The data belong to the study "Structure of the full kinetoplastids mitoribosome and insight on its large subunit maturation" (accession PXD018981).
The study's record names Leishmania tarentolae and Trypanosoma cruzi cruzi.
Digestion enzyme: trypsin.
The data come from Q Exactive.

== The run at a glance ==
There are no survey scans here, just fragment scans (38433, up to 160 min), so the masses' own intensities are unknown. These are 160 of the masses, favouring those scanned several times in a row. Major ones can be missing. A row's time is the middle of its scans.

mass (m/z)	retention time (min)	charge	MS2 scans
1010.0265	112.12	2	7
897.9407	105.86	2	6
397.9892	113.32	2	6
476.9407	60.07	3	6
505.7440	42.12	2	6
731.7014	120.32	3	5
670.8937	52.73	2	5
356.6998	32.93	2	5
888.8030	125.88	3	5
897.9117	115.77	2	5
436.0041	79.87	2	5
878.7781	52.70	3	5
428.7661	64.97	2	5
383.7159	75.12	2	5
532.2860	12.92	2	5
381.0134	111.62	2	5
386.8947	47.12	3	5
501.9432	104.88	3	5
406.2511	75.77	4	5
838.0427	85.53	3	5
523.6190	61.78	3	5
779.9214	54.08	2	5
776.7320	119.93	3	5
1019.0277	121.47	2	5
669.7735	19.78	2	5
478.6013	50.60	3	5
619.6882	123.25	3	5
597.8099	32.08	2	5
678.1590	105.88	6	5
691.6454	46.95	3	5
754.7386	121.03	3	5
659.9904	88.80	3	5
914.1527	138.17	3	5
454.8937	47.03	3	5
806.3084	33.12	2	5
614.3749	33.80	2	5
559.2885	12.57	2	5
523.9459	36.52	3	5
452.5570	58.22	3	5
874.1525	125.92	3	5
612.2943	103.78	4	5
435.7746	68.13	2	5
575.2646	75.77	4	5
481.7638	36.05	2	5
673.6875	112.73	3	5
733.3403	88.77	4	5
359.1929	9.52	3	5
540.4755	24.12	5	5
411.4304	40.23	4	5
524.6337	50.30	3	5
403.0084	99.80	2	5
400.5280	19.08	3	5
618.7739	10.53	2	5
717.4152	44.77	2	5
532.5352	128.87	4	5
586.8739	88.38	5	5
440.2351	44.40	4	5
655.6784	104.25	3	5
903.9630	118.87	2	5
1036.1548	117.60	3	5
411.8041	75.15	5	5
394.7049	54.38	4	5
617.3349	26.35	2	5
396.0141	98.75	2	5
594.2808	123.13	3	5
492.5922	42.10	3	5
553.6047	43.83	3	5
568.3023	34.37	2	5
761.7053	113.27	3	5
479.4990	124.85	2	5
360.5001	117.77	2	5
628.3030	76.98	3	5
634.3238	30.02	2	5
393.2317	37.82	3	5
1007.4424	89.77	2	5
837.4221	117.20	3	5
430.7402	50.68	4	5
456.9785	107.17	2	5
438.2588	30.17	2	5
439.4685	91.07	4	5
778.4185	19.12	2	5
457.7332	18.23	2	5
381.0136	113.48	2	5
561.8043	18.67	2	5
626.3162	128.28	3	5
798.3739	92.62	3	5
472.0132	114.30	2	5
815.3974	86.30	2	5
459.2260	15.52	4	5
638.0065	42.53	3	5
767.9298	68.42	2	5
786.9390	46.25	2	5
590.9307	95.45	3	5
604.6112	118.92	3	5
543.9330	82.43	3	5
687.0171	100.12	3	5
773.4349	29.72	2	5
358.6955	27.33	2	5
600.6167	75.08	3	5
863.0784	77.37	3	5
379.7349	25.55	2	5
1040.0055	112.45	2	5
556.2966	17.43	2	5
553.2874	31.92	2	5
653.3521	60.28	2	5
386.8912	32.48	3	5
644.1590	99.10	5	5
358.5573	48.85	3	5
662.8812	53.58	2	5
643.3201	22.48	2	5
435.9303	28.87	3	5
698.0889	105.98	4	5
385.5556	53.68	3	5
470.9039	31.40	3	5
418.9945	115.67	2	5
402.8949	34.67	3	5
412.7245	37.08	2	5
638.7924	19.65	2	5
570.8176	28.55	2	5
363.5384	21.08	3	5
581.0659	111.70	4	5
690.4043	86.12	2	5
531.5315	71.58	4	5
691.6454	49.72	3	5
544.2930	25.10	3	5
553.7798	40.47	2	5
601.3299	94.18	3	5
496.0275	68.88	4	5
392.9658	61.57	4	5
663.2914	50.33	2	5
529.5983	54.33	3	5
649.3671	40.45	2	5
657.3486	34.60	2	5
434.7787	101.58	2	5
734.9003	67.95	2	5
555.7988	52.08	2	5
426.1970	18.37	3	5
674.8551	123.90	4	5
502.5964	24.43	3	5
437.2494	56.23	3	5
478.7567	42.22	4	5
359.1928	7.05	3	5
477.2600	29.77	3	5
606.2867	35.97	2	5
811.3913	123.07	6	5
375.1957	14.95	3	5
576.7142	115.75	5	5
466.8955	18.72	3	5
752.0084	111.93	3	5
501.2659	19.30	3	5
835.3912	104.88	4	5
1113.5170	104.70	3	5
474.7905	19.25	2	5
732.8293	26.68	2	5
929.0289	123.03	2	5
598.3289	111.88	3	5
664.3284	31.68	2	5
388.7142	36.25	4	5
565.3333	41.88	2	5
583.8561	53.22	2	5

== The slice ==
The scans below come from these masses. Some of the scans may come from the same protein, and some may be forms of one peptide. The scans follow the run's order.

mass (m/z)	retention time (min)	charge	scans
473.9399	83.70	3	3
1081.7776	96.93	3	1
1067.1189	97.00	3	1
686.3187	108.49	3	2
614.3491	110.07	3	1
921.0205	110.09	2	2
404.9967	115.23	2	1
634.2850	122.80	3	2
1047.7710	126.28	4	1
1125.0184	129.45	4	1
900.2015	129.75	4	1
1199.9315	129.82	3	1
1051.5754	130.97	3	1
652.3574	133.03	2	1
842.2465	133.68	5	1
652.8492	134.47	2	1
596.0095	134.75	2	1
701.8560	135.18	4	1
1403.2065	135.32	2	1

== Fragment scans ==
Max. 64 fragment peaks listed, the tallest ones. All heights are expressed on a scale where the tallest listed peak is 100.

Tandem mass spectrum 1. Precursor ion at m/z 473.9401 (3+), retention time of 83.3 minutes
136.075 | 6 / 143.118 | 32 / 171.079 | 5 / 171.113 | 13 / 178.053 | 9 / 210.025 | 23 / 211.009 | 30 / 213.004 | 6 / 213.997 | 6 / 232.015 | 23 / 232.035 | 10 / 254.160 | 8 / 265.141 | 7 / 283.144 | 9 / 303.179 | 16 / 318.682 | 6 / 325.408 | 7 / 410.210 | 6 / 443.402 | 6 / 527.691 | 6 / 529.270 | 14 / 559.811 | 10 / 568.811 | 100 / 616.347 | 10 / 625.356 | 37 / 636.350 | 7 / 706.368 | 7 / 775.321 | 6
Leading candidate: GLLPRVPGTPEQR [highly likely]
Annotated peaks:
136.075 | 6 (?) / 143.118 | 32 (a2) / 171.079 | 5 (?) / 171.113 | 13 (b2) / 178.053 | 9 (?) / 210.025 | 23 (?) / 211.009 | 30 (?) / 213.004 | 6 (?) / 213.997 | 6 (?) / 232.015 | 23 (?) / 232.035 | 10 (?) / 254.160 | 8 (internal-PR) / 265.141 | 7 (y4^2+) / 283.144 | 9 (?) / 303.179 | 16 (y2) / 318.682 | 6 (?) / 325.408 | 7 (?) / 410.210 | 6 (?) / 443.402 | 6 (?) / 527.691 | 6 (?) / 529.270 | 14 (y4) / 559.811 | 10 (y10-H2O^2+) / 568.811 | 100 (y10^2+) / 616.347 | 10 (y11-H2O^2+) / 625.356 | 37 (y11^2+) / 636.350 | 7 (?) / 706.368 | 7 (?) / 775.321 | 6 (?)

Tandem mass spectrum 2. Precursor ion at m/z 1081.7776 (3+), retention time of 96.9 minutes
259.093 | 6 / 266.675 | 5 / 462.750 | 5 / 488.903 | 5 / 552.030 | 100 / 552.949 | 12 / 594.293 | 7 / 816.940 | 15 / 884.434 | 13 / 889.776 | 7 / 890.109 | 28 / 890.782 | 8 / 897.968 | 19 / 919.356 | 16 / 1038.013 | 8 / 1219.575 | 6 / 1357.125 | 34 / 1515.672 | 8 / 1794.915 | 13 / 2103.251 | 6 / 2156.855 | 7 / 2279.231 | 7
Leading candidate: unknown

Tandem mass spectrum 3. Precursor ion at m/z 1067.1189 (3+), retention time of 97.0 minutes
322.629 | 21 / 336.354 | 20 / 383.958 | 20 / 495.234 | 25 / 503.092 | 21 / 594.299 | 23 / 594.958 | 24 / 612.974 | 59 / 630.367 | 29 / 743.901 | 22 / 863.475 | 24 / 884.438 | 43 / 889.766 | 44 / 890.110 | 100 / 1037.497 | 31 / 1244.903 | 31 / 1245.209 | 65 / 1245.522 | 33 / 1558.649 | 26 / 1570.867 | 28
Leading candidate: unassigned

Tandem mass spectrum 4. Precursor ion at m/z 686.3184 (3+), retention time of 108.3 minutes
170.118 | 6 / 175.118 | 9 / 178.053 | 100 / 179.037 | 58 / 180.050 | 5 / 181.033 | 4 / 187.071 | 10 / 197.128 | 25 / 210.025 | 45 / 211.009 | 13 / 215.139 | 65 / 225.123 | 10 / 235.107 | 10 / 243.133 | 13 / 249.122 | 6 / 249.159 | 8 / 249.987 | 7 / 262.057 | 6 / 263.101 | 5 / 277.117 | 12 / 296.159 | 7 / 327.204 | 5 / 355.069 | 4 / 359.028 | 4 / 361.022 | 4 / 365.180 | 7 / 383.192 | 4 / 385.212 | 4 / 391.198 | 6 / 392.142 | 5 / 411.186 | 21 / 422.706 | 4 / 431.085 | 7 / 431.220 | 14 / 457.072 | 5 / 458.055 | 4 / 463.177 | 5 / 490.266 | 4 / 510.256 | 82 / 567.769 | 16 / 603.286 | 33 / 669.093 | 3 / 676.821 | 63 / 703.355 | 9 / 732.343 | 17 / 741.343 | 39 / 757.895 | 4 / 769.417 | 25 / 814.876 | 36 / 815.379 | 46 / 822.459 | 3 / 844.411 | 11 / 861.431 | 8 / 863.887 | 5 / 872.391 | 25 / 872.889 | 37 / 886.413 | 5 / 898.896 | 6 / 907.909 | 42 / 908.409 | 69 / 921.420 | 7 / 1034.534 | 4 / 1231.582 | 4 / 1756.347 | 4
Leading candidate: EIADFEFADGTPASMSGRR [almost certain]
Annotated peaks:
170.118 | 6 (?) / 175.118 | 9 (y1) / 178.053 | 100 (?) / 179.037 | 58 (?) / 180.050 | 5 (?) / 181.033 | 4 (?) / 187.071 | 10 (internal-AD) / 197.128 | 25 (?) / 210.025 | 45 (?) / 211.009 | 13 (?) / 215.139 | 65 (a2) / 225.123 | 10 (b2-H2O) / 235.107 | 10 (internal-DF-CO) / 243.133 | 13 (b2) / 249.122 | 6 (internal-FE-CO) / 249.159 | 8 (?) / 249.987 | 7 (?) / 262.057 | 6 (?) / 263.101 | 5 (internal-DF) / 277.117 | 12 (internal-FE) / 296.159 | 7 (b3-H2O) / 327.204 | 5 (?) / 355.069 | 4 (?) / 359.028 | 4 (?) / 361.022 | 4 (?) / 365.180 | 7 (?) / 383.192 | 4 (?) / 385.212 | 4 (?) / 391.198 | 6 (?) / 392.142 | 5 (internal-DFE) / 411.186 | 21 (b4-H2O) / 422.706 | 4 (y8-NH3^2+) / 431.085 | 7 (?) / 431.220 | 14 (y8^2+) / 457.072 | 5 (?) / 458.055 | 4 (?) / 463.177 | 5 (?) / 490.266 | 4 (?) / 510.256 | 82 (y10^2+) / 567.769 | 16 (y11^2+) / 603.286 | 33 (y12^2+) / 669.093 | 3 (?) / 676.821 | 63 (y13^2+) / 703.355 | 9 (?) / 732.343 | 17 (y14-H2O^2+) / 741.343 | 39 (y14^2+) / 757.895 | 4 (?) / 769.417 | 25 (?) / 814.876 | 36 (y15^2+) / 815.379 | 46 (y15^2+ isotope) / 822.459 | 3 (?) / 844.411 | 11 (y8-NH3) / 861.431 | 8 (y8) / 863.887 | 5 (?) / 872.391 | 25 (y16^2+) / 872.889 | 37 (y16^2+ isotope) / 886.413 | 5 (?) / 898.896 | 6 (y17-H2O^2+) / 907.909 | 42 (y17^2+) / 908.409 | 69 (y17^2+ isotope) / 921.420 | 7 (?) / 1034.534 | 4 (?) / 1231.582 | 4 (?) / 1756.347 | 4 (?)

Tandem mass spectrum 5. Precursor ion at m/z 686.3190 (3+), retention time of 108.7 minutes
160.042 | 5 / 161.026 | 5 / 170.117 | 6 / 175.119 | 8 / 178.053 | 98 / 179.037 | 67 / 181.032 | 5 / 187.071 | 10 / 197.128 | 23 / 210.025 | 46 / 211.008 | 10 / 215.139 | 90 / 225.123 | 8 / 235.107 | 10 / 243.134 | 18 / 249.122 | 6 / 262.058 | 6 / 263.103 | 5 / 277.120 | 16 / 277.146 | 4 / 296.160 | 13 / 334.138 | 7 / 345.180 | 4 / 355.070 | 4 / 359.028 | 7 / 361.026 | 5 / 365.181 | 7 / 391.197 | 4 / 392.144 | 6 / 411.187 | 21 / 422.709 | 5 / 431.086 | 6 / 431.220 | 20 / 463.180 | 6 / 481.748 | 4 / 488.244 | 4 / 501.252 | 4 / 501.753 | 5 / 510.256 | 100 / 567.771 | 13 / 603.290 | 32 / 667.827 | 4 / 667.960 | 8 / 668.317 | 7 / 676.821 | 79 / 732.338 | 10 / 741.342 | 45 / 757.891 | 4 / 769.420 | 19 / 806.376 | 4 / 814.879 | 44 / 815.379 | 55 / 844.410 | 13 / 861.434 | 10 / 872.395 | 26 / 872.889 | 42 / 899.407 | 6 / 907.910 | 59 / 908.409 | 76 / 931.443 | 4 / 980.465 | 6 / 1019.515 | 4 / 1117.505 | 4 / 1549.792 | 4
The same precursor as scan 4 and at about the same time. Recurring here: that scan's y10^2+, y11^2+, y12^2+, y13^2+, y14^2+, y15^2+, y16^2+ and y17^2+.
Leading candidate: EIADFEFADGTPASMSGRR [almost certain]
Annotated peaks:
160.042 | 5 (?) / 161.026 | 5 (?) / 170.117 | 6 (?) / 175.119 | 8 (y1) / 178.053 | 98 (?) / 179.037 | 67 (?) / 181.032 | 5 (?) / 187.071 | 10 (internal-AD) / 197.128 | 23 (?) / 210.025 | 46 (?) / 211.008 | 10 (?) / 215.139 | 90 (a2) / 225.123 | 8 (b2-H2O) / 235.107 | 10 (internal-DF-CO) / 243.134 | 18 (b2) / 249.122 | 6 (internal-FE-CO) / 262.058 | 6 (?) / 263.103 | 5 (internal-DF) / 277.120 | 16 (internal-FE) / 277.146 | 4 (?) / 296.160 | 13 (b3-H2O) / 334.138 | 7 (internal-ADF) / 345.180 | 4 (?) / 355.070 | 4 (?) / 359.028 | 7 (?) / 361.026 | 5 (?) / 365.181 | 7 (?) / 391.197 | 4 (?) / 392.144 | 6 (internal-DFE) / 411.187 | 21 (b4-H2O) / 422.709 | 5 (y8-NH3^2+) / 431.086 | 6 (?) / 431.220 | 20 (y8^2+) / 463.180 | 6 (internal-ADFE) / 481.748 | 4 (y9^2+) / 488.244 | 4 (?) / 501.252 | 4 (y10-H2O^2+) / 501.753 | 5 (y10-H2O^2+ isotope) / 510.256 | 100 (y10^2+) / 567.771 | 13 (y11^2+) / 603.290 | 32 (y12^2+) / 667.827 | 4 (y13-H2O^2+) / 667.960 | 8 (?) / 668.317 | 7 (y13-NH3^2+) / 676.821 | 79 (y13^2+) / 732.338 | 10 (y14-H2O^2+) / 741.342 | 45 (y14^2+) / 757.891 | 4 (?) / 769.420 | 19 (?) / 806.376 | 4 (y15-NH3^2+) / 814.879 | 44 (y15^2+) / 815.379 | 55 (y15^2+ isotope) / 844.410 | 13 (y8-NH3) / 861.434 | 10 (y8) / 872.395 | 26 (y16^2+) / 872.889 | 42 (y16^2+ isotope) / 899.407 | 6 (y17-NH3^2+) / 907.910 | 59 (y17^2+) / 908.409 | 76 (y17^2+ isotope) / 931.443 | 4 (?) / 980.465 | 6 (?) / 1019.515 | 4 (y10) / 1117.505 | 4 (y11-NH3) / 1549.792 | 4 (?)

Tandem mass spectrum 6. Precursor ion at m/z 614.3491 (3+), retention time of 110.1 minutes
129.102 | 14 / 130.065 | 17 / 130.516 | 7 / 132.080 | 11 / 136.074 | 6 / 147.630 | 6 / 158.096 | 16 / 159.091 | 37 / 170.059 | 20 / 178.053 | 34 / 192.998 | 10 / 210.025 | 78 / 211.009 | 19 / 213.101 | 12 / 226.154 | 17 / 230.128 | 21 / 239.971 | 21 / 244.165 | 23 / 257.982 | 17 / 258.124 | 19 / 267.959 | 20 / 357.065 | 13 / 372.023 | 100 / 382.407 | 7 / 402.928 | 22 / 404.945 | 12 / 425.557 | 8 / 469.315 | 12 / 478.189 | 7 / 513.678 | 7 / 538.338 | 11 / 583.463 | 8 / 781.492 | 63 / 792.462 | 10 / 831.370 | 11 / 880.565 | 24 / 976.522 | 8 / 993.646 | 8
Leading candidate: WALTDNFLVPKSPKPK [highly likely]
Annotated peaks:
129.102 | 14 (y1-H2O) / 130.065 | 17 (?) / 130.516 | 7 (?) / 132.080 | 11 (?) / 136.074 | 6 (?) / 147.630 | 6 (?) / 158.096 | 16 (?) / 159.091 | 37 (imm. W) / 170.059 | 20 (?) / 178.053 | 34 (?) / 192.998 | 10 (?) / 210.025 | 78 (?) / 211.009 | 19 (?) / 213.101 | 12 (?) / 226.154 | 17 (y2-H2O) / 230.128 | 21 (a2) / 239.971 | 21 (?) / 244.165 | 23 (y2) / 257.982 | 17 (?) / 258.124 | 19 (b2) / 267.959 | 20 (?) / 357.065 | 13 (?) / 372.023 | 100 (?) / 382.407 | 7 (?) / 402.928 | 22 (?) / 404.945 | 12 (?) / 425.557 | 8 (?) / 469.315 | 12 (y4) / 478.189 | 7 (?) / 513.678 | 7 (?) / 538.338 | 11 (y5-H2O) / 583.463 | 8 (?) / 781.492 | 63 (y7) / 792.462 | 10 (y14^2+) / 831.370 | 11 (b7-NH3) / 880.565 | 24 (y8) / 976.522 | 8 (?) / 993.646 | 8 (y9)

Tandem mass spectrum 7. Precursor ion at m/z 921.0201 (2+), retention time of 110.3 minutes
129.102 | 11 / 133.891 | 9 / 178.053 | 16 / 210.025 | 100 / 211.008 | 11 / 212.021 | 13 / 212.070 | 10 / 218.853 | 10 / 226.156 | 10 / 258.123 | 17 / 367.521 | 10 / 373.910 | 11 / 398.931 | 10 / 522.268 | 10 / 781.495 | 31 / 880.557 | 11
Same neutral mass as scan 6, in a different charge state and at about the same time. The peaks in common include scan 6's b2, y7 and y8.
Leading candidate: WALTDNFLVPKSPKPK [about even]
Annotated peaks:
129.102 | 11 (y1-H2O) / 133.891 | 9 (?) / 178.053 | 16 (?) / 210.025 | 100 (?) / 211.008 | 11 (?) / 212.021 | 13 (?) / 212.070 | 10 (?) / 218.853 | 10 (?) / 226.156 | 10 (y2-H2O) / 258.123 | 17 (b2) / 367.521 | 10 (?) / 373.910 | 11 (?) / 398.931 | 10 (?) / 522.268 | 10 (?) / 781.495 | 31 (y7) / 880.557 | 11 (y8)

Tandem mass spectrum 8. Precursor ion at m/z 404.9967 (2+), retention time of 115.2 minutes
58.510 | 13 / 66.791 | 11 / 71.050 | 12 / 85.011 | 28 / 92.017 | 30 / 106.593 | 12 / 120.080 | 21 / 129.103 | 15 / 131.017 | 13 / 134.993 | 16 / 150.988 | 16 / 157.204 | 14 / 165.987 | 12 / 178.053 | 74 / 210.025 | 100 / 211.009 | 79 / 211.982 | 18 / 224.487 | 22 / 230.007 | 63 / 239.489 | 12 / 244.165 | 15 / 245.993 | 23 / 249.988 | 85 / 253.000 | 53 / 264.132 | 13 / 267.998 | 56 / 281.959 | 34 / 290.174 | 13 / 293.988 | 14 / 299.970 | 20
Leading candidate: none found

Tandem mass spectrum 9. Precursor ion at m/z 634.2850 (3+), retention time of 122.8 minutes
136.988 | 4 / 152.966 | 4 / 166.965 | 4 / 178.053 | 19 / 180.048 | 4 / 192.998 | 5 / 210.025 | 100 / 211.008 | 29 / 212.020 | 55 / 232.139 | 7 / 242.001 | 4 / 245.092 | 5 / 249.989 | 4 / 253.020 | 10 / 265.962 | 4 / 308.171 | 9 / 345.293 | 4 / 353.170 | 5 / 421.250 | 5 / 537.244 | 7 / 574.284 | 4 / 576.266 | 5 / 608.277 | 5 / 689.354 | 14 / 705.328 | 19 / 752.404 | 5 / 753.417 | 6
Leading candidate: EIADFEFADGTPASMSGR [highly likely]
Annotated peaks:
136.988 | 4 (?) / 152.966 | 4 (?) / 166.965 | 4 (?) / 178.053 | 19 (?) / 180.048 | 4 (?) / 192.998 | 5 (?) / 210.025 | 100 (?) / 211.008 | 29 (?) / 212.020 | 55 (?) / 232.139 | 7 (y2) / 242.001 | 4 (?) / 245.092 | 5 (?) / 249.989 | 4 (?) / 253.020 | 10 (?) / 265.962 | 4 (?) / 308.171 | 9 (?) / 345.293 | 4 (?) / 353.170 | 5 (y7^2+) / 421.250 | 5 (?) / 537.244 | 7 (y5) / 574.284 | 4 (?) / 576.266 | 5 (b5) / 608.277 | 5 (y6) / 689.354 | 14 (?) / 705.328 | 19 (y7) / 752.404 | 5 (?) / 753.417 | 6 (?)

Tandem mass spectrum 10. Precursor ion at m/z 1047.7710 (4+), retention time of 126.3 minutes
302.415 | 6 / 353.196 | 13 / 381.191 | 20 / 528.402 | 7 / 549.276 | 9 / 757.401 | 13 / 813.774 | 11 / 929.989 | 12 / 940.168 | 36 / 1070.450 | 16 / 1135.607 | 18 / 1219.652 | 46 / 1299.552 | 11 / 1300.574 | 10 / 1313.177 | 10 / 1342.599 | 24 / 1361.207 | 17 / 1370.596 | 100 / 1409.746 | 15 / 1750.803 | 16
Leading candidate: FSEARSNYDGTAAPPWPAPGEKPTYPSALSEFPLQRPR [about even]
Annotated peaks:
302.415 | 6 (?) / 353.196 | 13 (?) / 381.191 | 20 (internal-PPW) / 528.402 | 7 (?) / 549.276 | 9 (?) / 757.401 | 13 (y20^3+) / 813.774 | 11 (?) / 929.989 | 12 (y16^2+) / 940.168 | 36 (y25^3+) / 1070.450 | 16 (b9) / 1135.607 | 18 (y20^2+) / 1219.652 | 46 (y22^2+) / 1299.552 | 11 (b12) / 1300.574 | 10 (?) / 1313.177 | 10 (?) / 1342.599 | 24 (a13) / 1361.207 | 17 (y24^2+) / 1370.596 | 100 (b13) / 1409.746 | 15 (y25^2+) / 1750.803 | 16 (b16)

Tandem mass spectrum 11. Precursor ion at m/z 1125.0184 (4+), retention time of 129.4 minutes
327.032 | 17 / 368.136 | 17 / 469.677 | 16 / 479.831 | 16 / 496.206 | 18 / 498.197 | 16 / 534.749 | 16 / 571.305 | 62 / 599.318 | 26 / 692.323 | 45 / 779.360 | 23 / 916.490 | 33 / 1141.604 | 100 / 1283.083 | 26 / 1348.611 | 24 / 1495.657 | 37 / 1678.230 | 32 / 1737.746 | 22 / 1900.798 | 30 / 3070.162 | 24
Leading candidate: MASSTQTPNELANRHEGETLEANTMFESYDPQAFVSDHIK at M+1 [about even]
Annotated peaks:
327.032 | 17 (?) / 368.136 | 17 (?) / 469.677 | 16 (?) / 479.831 | 16 (?) / 496.206 | 18 (?) / 498.197 | 16 (?) / 534.749 | 16 (?) / 571.305 | 62 (y10^2+) / 599.318 | 26 (y5) / 692.323 | 45 (?) / 779.360 | 23 (?) / 916.490 | 33 (y8) / 1141.604 | 100 (y10) / 1283.083 | 26 (b24-H2O^2+) / 1348.611 | 24 (b25-H2O^2+) / 1495.657 | 37 (b27^2+) / 1678.230 | 32 (b30^2+) / 1737.746 | 22 (?) / 1900.798 | 30 (?) / 3070.162 | 24 (?)

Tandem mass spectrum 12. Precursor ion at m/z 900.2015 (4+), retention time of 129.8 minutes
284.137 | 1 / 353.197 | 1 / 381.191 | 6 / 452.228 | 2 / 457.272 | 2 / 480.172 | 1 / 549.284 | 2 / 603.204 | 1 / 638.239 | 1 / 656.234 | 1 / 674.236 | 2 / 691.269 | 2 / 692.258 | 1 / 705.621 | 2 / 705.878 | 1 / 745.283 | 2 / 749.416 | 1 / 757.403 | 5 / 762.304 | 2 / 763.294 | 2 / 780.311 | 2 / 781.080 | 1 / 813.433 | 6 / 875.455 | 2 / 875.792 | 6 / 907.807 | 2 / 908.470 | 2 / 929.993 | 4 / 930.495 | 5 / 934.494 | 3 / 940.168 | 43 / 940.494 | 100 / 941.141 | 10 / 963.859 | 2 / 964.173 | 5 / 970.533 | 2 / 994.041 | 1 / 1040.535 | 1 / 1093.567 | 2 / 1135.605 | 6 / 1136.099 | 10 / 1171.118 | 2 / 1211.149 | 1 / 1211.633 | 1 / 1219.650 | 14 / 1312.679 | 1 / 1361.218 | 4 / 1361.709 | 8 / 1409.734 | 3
Leading candidate: SNYDGTAAPPWPAPGEKPTYPSALSEFPLQRPR [highly likely]
Annotated peaks:
284.137 | 1 (?) / 353.197 | 1 (?) / 381.191 | 6 (internal-PPW) / 452.228 | 2 (internal-APPW) / 457.272 | 2 (y7^2+) / 480.172 | 1 (b4) / 549.284 | 2 (internal-PPWPA) / 603.204 | 1 (?) / 638.239 | 1 (b6) / 656.234 | 1 (?) / 674.236 | 2 (?) / 691.269 | 2 (b7-H2O) / 692.258 | 1 (b7-NH3) / 705.621 | 2 (?) / 705.878 | 1 (?) / 745.283 | 2 (?) / 749.416 | 1 (y13^2+) / 757.403 | 5 (y20^3+) / 762.304 | 2 (b8-H2O) / 763.294 | 2 (b8-NH3) / 780.311 | 2 (b8) / 781.080 | 1 (y21^3+) / 813.433 | 6 (y22^3+) / 875.455 | 2 (y23^3+) / 875.792 | 6 (?) / 907.807 | 2 (y24^3+) / 908.470 | 2 (?) / 929.993 | 4 (y16^2+) / 930.495 | 5 (y16^2+ isotope) / 934.494 | 3 (?) / 940.168 | 43 (y25^3+) / 940.494 | 100 (?) / 941.141 | 10 (?) / 963.859 | 2 (?) / 964.173 | 5 (?) / 970.533 | 2 (?) / 994.041 | 1 (y17^2+) / 1040.535 | 1 (?) / 1093.567 | 2 (?) / 1135.605 | 6 (y20^2+) / 1136.099 | 10 (y20^2+ isotope) / 1171.118 | 2 (y21^2+) / 1211.149 | 1 (y22-NH3^2+) / 1211.633 | 1 (?) / 1219.650 | 14 (y22^2+) / 1312.679 | 1 (y23^2+) / 1361.218 | 4 (y24^2+) / 1361.709 | 8 (y24^2+ isotope) / 1409.734 | 3 (y25^2+)

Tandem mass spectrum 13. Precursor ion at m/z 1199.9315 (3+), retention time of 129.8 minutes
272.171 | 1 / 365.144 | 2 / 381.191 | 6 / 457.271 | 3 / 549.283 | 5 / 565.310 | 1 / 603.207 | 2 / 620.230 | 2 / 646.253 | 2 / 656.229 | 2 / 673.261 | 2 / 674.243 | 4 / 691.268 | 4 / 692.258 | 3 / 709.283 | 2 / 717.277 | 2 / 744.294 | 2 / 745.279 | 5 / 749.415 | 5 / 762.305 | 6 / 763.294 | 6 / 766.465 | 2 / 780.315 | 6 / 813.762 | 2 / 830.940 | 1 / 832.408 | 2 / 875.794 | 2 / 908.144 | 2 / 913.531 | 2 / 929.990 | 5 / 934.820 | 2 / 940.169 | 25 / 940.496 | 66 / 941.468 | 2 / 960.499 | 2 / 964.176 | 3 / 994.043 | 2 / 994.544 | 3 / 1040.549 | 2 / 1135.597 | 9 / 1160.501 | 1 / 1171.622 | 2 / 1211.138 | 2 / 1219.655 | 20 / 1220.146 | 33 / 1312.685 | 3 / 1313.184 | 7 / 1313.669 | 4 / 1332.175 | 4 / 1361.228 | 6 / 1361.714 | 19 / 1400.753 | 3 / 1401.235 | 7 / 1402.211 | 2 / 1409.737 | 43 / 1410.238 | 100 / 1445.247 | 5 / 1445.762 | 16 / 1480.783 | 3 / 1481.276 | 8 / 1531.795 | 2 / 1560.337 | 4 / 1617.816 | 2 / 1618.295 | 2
Same neutral mass as scan 12, in a different charge state and at about the same time. The peaks in common include that scan's y13^2+, y16^2+, y17^2+, y20^2+, y22^2+, y23^2+, y24^2+ and y25^2+.
Leading candidate: SNYDGTAAPPWPAPGEKPTYPSALSEFPLQRPR [almost certain]
Annotated peaks:
272.171 | 1 (y2) / 365.144 | 2 (b3) / 381.191 | 6 (internal-PPW) / 457.271 | 3 (y7^2+) / 549.283 | 5 (internal-PPWPA) / 565.310 | 1 (y9^2+) / 603.207 | 2 (?) / 620.230 | 2 (b6-H2O) / 646.253 | 2 (?) / 656.229 | 2 (?) / 673.261 | 2 (?) / 674.243 | 4 (?) / 691.268 | 4 (b7-H2O) / 692.258 | 3 (b7-NH3) / 709.283 | 2 (b7) / 717.277 | 2 (?) / 744.294 | 2 (?) / 745.279 | 5 (?) / 749.415 | 5 (y13^2+) / 762.305 | 6 (b8-H2O) / 763.294 | 6 (b8-NH3) / 766.465 | 2 (y6) / 780.315 | 6 (b8) / 813.762 | 2 (?) / 830.940 | 1 (y14^2+) / 832.408 | 2 (?) / 875.794 | 2 (?) / 908.144 | 2 (?) / 913.531 | 2 (y7) / 929.990 | 5 (y16^2+) / 934.820 | 2 (?) / 940.169 | 25 (?) / 940.496 | 66 (?) / 941.468 | 2 (?) / 960.499 | 2 (?) / 964.176 | 3 (?) / 994.043 | 2 (y17^2+) / 994.544 | 3 (y17^2+ isotope) / 1040.549 | 2 (?) / 1135.597 | 9 (y20^2+) / 1160.501 | 1 (b11) / 1171.622 | 2 (?) / 1211.138 | 2 (y22-NH3^2+) / 1219.655 | 20 (y22^2+) / 1220.146 | 33 (?) / 1312.685 | 3 (y23^2+) / 1313.184 | 7 (y23^2+ isotope) / 1313.669 | 4 (?) / 1332.175 | 4 (?) / 1361.228 | 6 (y24^2+) / 1361.714 | 19 (?) / 1400.753 | 3 (y12) / 1401.235 | 7 (y25-NH3^2+) / 1402.211 | 2 (?) / 1409.737 | 43 (y25^2+) / 1410.238 | 100 (y25^2+ isotope) / 1445.247 | 5 (y26^2+) / 1445.762 | 16 (?) / 1480.783 | 3 (y27^2+) / 1481.276 | 8 (y27^2+ isotope) / 1531.795 | 2 (?) / 1560.337 | 4 (?) / 1617.816 | 2 (?) / 1618.295 | 2 (?)

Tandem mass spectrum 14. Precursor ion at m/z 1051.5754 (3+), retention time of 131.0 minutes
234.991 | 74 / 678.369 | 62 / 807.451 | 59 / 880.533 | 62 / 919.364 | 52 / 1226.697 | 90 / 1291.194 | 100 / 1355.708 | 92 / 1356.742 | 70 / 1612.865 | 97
Leading candidate: SALPRELIQSSTAALTGVEGQDARKPLQLT at M+2 [about even]
Annotated peaks:
234.991 | 74 (?) / 678.369 | 62 (y12^2+) / 807.451 | 59 (?) / 880.533 | 62 (b8) / 919.364 | 52 (?) / 1226.697 | 90 (y11) / 1291.194 | 100 (?) / 1355.708 | 92 (y12) / 1356.742 | 70 (?) / 1612.865 | 97 (y15)

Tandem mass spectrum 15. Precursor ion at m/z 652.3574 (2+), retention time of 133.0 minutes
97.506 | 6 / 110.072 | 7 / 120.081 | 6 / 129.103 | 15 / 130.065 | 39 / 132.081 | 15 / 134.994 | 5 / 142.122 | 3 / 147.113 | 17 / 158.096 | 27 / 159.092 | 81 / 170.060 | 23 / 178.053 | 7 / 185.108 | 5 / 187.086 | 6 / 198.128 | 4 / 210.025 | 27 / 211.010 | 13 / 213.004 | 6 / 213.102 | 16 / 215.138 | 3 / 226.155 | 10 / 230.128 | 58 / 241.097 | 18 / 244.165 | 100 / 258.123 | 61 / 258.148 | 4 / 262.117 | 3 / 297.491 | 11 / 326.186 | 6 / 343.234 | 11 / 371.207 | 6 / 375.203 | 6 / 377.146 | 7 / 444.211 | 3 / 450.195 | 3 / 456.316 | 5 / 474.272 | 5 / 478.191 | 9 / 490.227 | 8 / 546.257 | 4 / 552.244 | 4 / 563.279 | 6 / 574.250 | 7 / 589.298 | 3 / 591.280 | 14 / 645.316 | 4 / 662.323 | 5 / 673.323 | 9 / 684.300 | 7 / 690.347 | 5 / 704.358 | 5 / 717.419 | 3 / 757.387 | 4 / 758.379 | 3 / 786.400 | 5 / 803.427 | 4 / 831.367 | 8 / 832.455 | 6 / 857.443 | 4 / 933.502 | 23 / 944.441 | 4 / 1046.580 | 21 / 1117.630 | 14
Against scan 6, the neutral mass is about 537.33 Da lighter. Shared peaks include scan 6's b2 and y2. Shifted by that mass: that scan's y8 to 343.234 (y3 here), y9 to 456.316 (y4 here).
Leading candidate: WALTDNFLVPK [almost certain]
Annotated peaks:
97.506 | 6 (?) / 110.072 | 7 (?) / 120.081 | 6 (imm. F) / 129.103 | 15 (y1-H2O) / 130.065 | 39 (?) / 132.081 | 15 (?) / 134.994 | 5 (?) / 142.122 | 3 (?) / 147.113 | 17 (y1) / 158.096 | 27 (?) / 159.092 | 81 (imm. W) / 170.060 | 23 (?) / 178.053 | 7 (?) / 185.108 | 5 (?) / 187.086 | 6 (?) / 198.128 | 4 (?) / 210.025 | 27 (?) / 211.010 | 13 (?) / 213.004 | 6 (?) / 213.102 | 16 (?) / 215.138 | 3 (internal-LT) / 226.155 | 10 (y2-H2O) / 230.128 | 58 (a2) / 241.097 | 18 (?) / 244.165 | 100 (y2) / 258.123 | 61 (b2) / 258.148 | 4 (?) / 262.117 | 3 (internal-NF) / 297.491 | 11 (?) / 326.186 | 6 (?) / 343.234 | 11 (y3) / 371.207 | 6 (b3) / 375.203 | 6 (internal-NFL) / 377.146 | 7 (internal-DNF) / 444.211 | 3 (internal-LTDN) / 450.195 | 3 (?) / 456.316 | 5 (y4) / 474.272 | 5 (internal-NFLV) / 478.191 | 9 (internal-TDNF) / 490.227 | 8 (internal-DNFL) / 546.257 | 4 (?) / 552.244 | 4 (?) / 563.279 | 6 (?) / 574.250 | 7 (?) / 589.298 | 3 (?) / 591.280 | 14 (?) / 645.316 | 4 (?) / 662.323 | 5 (?) / 673.323 | 9 (?) / 684.300 | 7 (b6-NH3) / 690.347 | 5 (?) / 704.358 | 5 (?) / 717.419 | 3 (?) / 757.387 | 4 (?) / 758.379 | 3 (?) / 786.400 | 5 (?) / 803.427 | 4 (?) / 831.367 | 8 (b7-NH3) / 832.455 | 6 (y7) / 857.443 | 4 (?) / 933.502 | 23 (y8) / 944.441 | 4 (b8-NH3) / 1046.580 | 21 (y9) / 1117.630 | 14 (y10)

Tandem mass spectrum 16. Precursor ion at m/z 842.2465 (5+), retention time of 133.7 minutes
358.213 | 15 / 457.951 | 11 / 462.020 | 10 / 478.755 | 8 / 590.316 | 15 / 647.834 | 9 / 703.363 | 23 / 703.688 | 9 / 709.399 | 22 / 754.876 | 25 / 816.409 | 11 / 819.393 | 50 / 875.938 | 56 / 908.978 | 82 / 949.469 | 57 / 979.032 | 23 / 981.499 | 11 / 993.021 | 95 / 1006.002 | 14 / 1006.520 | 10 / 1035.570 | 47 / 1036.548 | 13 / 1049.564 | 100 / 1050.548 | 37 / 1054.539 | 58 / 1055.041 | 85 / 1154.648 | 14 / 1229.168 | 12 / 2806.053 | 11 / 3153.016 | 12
Leading candidate: GLLPRVPGTPEQRNWDPAIPLFLEDVDEQGRPPPSVGR at M+2 [highly likely]
Annotated peaks:
358.213 | 15 (internal-PLF) / 457.951 | 11 (?) / 462.020 | 10 (?) / 478.755 | 8 (?) / 590.316 | 15 (y11^2+) / 647.834 | 9 (y12^2+) / 703.363 | 23 (y19^3+) / 703.688 | 9 (?) / 709.399 | 22 (y7) / 754.876 | 25 (y14^2+) / 816.409 | 11 (?) / 819.393 | 50 (y15^2+) / 875.938 | 56 (y16^2+) / 908.978 | 82 (b16^2+) / 949.469 | 57 (y17^2+) / 979.032 | 23 (?) / 981.499 | 11 (?) / 993.021 | 95 (b18^2+) / 1006.002 | 14 (y18^2+) / 1006.520 | 10 (?) / 1035.570 | 47 (?) / 1036.548 | 13 (?) / 1049.564 | 100 (b19^2+) / 1050.548 | 37 (?) / 1054.539 | 58 (y19^2+) / 1055.041 | 85 (y19^2+ isotope) / 1154.648 | 14 (b21^2+) / 1229.168 | 12 (?) / 2806.053 | 11 (?) / 3153.016 | 12 (?)

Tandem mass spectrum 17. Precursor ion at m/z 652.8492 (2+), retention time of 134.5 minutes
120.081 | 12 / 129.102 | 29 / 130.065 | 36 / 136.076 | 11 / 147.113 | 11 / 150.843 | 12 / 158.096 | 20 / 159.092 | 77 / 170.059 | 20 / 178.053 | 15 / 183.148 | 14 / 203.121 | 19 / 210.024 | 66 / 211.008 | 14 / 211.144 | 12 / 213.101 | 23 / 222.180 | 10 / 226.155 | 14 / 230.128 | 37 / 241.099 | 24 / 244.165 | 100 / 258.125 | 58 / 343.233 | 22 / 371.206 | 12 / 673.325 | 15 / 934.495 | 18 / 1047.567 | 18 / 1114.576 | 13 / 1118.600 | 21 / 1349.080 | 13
Relative to scan 15, the neutral mass is about 0.98 Da heavier. Recurring here: that scan's b2, b3, y1, y2 and y3. Moved by the same mass: that scan's y8 to 934.495, y9 to 1047.567, y10 to 1118.600.
Leading candidate: WALTDN(+0.98)FLVPK [highly likely]
Annotated peaks:
120.081 | 12 (imm. F) / 129.102 | 29 (y1-H2O) / 130.065 | 36 (?) / 136.076 | 11 (?) / 147.113 | 11 (y1) / 150.843 | 12 (?) / 158.096 | 20 (?) / 159.092 | 77 (imm. W) / 170.059 | 20 (?) / 178.053 | 15 (?) / 183.148 | 14 (?) / 203.121 | 19 (?) / 210.024 | 66 (?) / 211.008 | 14 (?) / 211.144 | 12 (?) / 213.101 | 23 (?) / 222.180 | 10 (?) / 226.155 | 14 (y2-H2O) / 230.128 | 37 (a2) / 241.099 | 24 (?) / 244.165 | 100 (y2) / 258.125 | 58 (b2) / 343.233 | 22 (y3) / 371.206 | 12 (b3) / 673.325 | 15 (?) / 934.495 | 18 (y8) / 1047.567 | 18 (y9) / 1114.576 | 13 (?) / 1118.600 | 21 (y10) / 1349.080 | 13 (?)

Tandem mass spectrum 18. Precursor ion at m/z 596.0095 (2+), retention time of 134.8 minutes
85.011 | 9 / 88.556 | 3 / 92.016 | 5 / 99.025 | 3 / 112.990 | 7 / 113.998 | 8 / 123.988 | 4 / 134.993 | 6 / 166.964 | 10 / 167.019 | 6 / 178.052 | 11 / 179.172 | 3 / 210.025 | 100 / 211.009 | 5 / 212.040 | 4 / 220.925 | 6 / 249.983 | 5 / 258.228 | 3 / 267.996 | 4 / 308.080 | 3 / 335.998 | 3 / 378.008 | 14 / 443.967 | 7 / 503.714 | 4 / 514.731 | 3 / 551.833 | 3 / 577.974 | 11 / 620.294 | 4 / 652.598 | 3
Leading candidate: unassigned

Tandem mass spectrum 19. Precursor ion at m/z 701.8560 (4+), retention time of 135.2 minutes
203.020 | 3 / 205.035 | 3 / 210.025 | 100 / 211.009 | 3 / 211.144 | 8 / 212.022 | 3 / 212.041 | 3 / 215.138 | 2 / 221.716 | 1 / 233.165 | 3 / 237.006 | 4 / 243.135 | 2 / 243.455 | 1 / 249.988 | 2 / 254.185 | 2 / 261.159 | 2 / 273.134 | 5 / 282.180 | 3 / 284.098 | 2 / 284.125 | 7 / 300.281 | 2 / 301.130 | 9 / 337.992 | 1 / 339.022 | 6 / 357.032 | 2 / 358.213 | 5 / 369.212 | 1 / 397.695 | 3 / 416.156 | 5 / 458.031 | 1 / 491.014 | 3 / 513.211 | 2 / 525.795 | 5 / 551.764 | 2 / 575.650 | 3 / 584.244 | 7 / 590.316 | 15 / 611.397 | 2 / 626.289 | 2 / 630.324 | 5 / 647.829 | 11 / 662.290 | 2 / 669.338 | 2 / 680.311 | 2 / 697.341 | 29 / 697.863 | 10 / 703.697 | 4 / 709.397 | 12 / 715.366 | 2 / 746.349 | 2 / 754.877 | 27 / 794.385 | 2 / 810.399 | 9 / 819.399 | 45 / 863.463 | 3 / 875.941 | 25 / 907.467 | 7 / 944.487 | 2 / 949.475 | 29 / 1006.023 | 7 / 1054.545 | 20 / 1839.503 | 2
Leading candidate: NWDPAIPLFLEDVDEQGRPPPSVGR [almost certain]
Annotated peaks:
203.020 | 3 (?) / 205.035 | 3 (?) / 210.025 | 100 (?) / 211.009 | 3 (?) / 211.144 | 8 (internal-IP) / 212.022 | 3 (?) / 212.041 | 3 (?) / 215.138 | 2 (internal-LE-CO) / 221.716 | 1 (?) / 233.165 | 3 (internal-LF-CO) / 237.006 | 4 (?) / 243.135 | 2 (internal-LE) / 243.455 | 1 (?) / 249.988 | 2 (?) / 254.185 | 2 (?) / 261.159 | 2 (internal-LF) / 273.134 | 5 (a2) / 282.180 | 3 (internal-PAI) / 284.098 | 2 (?) / 284.125 | 7 (internal-DPA) / 300.281 | 2 (?) / 301.130 | 9 (b2) / 337.992 | 1 (?) / 339.022 | 6 (?) / 357.032 | 2 (?) / 358.213 | 5 (internal-PLF) / 369.212 | 1 (?) / 397.695 | 3 (?) / 416.156 | 5 (b3) / 458.031 | 1 (?) / 491.014 | 3 (?) / 513.211 | 2 (b4) / 525.795 | 5 (y10^2+) / 551.764 | 2 (?) / 575.650 | 3 (?) / 584.244 | 7 (b5) / 590.316 | 15 (y11^2+) / 611.397 | 2 (?) / 626.289 | 2 (?) / 630.324 | 5 (?) / 647.829 | 11 (y12^2+) / 662.290 | 2 (?) / 669.338 | 2 (?) / 680.311 | 2 (b6-NH3) / 697.341 | 29 (?) / 697.863 | 10 (?) / 703.697 | 4 (?) / 709.397 | 12 (y7) / 715.366 | 2 (internal-PLFLED) / 746.349 | 2 (?) / 754.877 | 27 (y14^2+) / 794.385 | 2 (b7) / 810.399 | 9 (y15-H2O^2+) / 819.399 | 45 (y15^2+) / 863.463 | 3 (?) / 875.941 | 25 (y16^2+) / 907.467 | 7 (b8) / 944.487 | 2 (?) / 949.475 | 29 (y17^2+) / 1006.023 | 7 (y18^2+) / 1054.545 | 20 (b9) / 1839.503 | 2 (?)

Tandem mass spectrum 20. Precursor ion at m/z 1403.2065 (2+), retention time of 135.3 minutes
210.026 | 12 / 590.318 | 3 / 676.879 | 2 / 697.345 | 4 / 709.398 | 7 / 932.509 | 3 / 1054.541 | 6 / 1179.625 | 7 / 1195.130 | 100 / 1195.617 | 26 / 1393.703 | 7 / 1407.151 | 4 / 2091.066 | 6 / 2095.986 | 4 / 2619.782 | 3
Leading candidate: NWDPAIPLFLEDVDEQGRPPPSVGR at M+1 [about even]
Annotated peaks:
210.026 | 12 (?) / 590.318 | 3 (?) / 676.879 | 2 (?) / 697.345 | 4 (?) / 709.398 | 7 (y7) / 932.509 | 3 (?) / 1054.541 | 6 (b9) / 1179.625 | 7 (y11) / 1195.130 | 100 (y22^2+) / 1195.617 | 26 (?) / 1393.703 | 7 (y13) / 1407.151 | 4 (?) / 2091.066 | 6 (y19-NH3) / 2095.986 | 4 (b18) / 2619.782 | 3 (?)

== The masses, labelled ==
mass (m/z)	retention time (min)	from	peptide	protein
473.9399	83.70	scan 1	GLLPRVPGTPEQR	Uncharacterized protein (A0A2V2X6K5)
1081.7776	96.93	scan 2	no label	-
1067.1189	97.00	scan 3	no label	-
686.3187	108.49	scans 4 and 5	EIADFEFADGTPASMSGRR	Uncharacterized protein (A0A2V2X6K5)
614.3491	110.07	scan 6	WALTDNFLVPKSPKPK	Uncharacterized protein (A0A2V2X6K5)
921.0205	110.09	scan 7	WALTDNFLVPKSPKPK (uncertain)	Uncharacterized protein (A0A2V2X6K5), if the peptide is right
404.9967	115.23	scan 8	no label	-
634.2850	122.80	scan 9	EIADFEFADGTPASMSGR	Uncharacterized protein (A0A2V2X6K5)
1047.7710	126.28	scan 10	FSEARSNYDGTAAPPWPAPGEKPTYPSALSEFPLQRPR (uncertain)	Uncharacterized protein (A0A2V2X6K5), if the peptide is right
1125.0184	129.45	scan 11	MASSTQTPNELANRHEGETLEANTMFESYDPQAFVSDHIK at M+1 (uncertain)	Uncharacterized protein (A0A2V2X6K5), if the peptide is right
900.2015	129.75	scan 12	SNYDGTAAPPWPAPGEKPTYPSALSEFPLQRPR	Uncharacterized protein (A0A2V2X6K5)
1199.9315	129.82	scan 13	SNYDGTAAPPWPAPGEKPTYPSALSEFPLQRPR	Uncharacterized protein (A0A2V2X6K5)
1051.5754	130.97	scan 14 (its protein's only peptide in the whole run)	SALPRELIQSSTAALTGVEGQDARKPLQLT at M+2 (uncertain)	Mitochondrial RNA binding complex 1 subunit (A0A7J6XXC3), if the peptide is right (rests on one peptide)
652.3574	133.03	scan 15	WALTDNFLVPK	Uncharacterized protein (A0A2V2X6K5)
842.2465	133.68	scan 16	GLLPRVPGTPEQRNWDPAIPLFLEDVDEQGRPPPSVGR at M+2	Uncharacterized protein (A0A2V2X6K5)
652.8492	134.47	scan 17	WALTDN(+0.98)FLVPK	Uncharacterized protein (A0A2V2X6K5)
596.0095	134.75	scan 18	no label	-
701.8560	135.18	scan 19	NWDPAIPLFLEDVDEQGRPPPSVGR	Uncharacterized protein (A0A2V2X6K5)
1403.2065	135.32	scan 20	NWDPAIPLFLEDVDEQGRPPPSVGR at M+1 (uncertain)	Uncharacterized protein (A0A2V2X6K5), if the peptide is right

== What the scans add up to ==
- Scans 1, 4, 5, 6, 9, 12, 13, 15, 16, 17 and 19: 8 peptides of Uncharacterized protein (C3747_37g241, A0A2V2X6K5, Trypanosoma cruzi). These scans cover residues 29-61, 87-105, 133-170 and 234-249 of its 255 residues. Scans 7, 10, 11 and 20 may belong here too.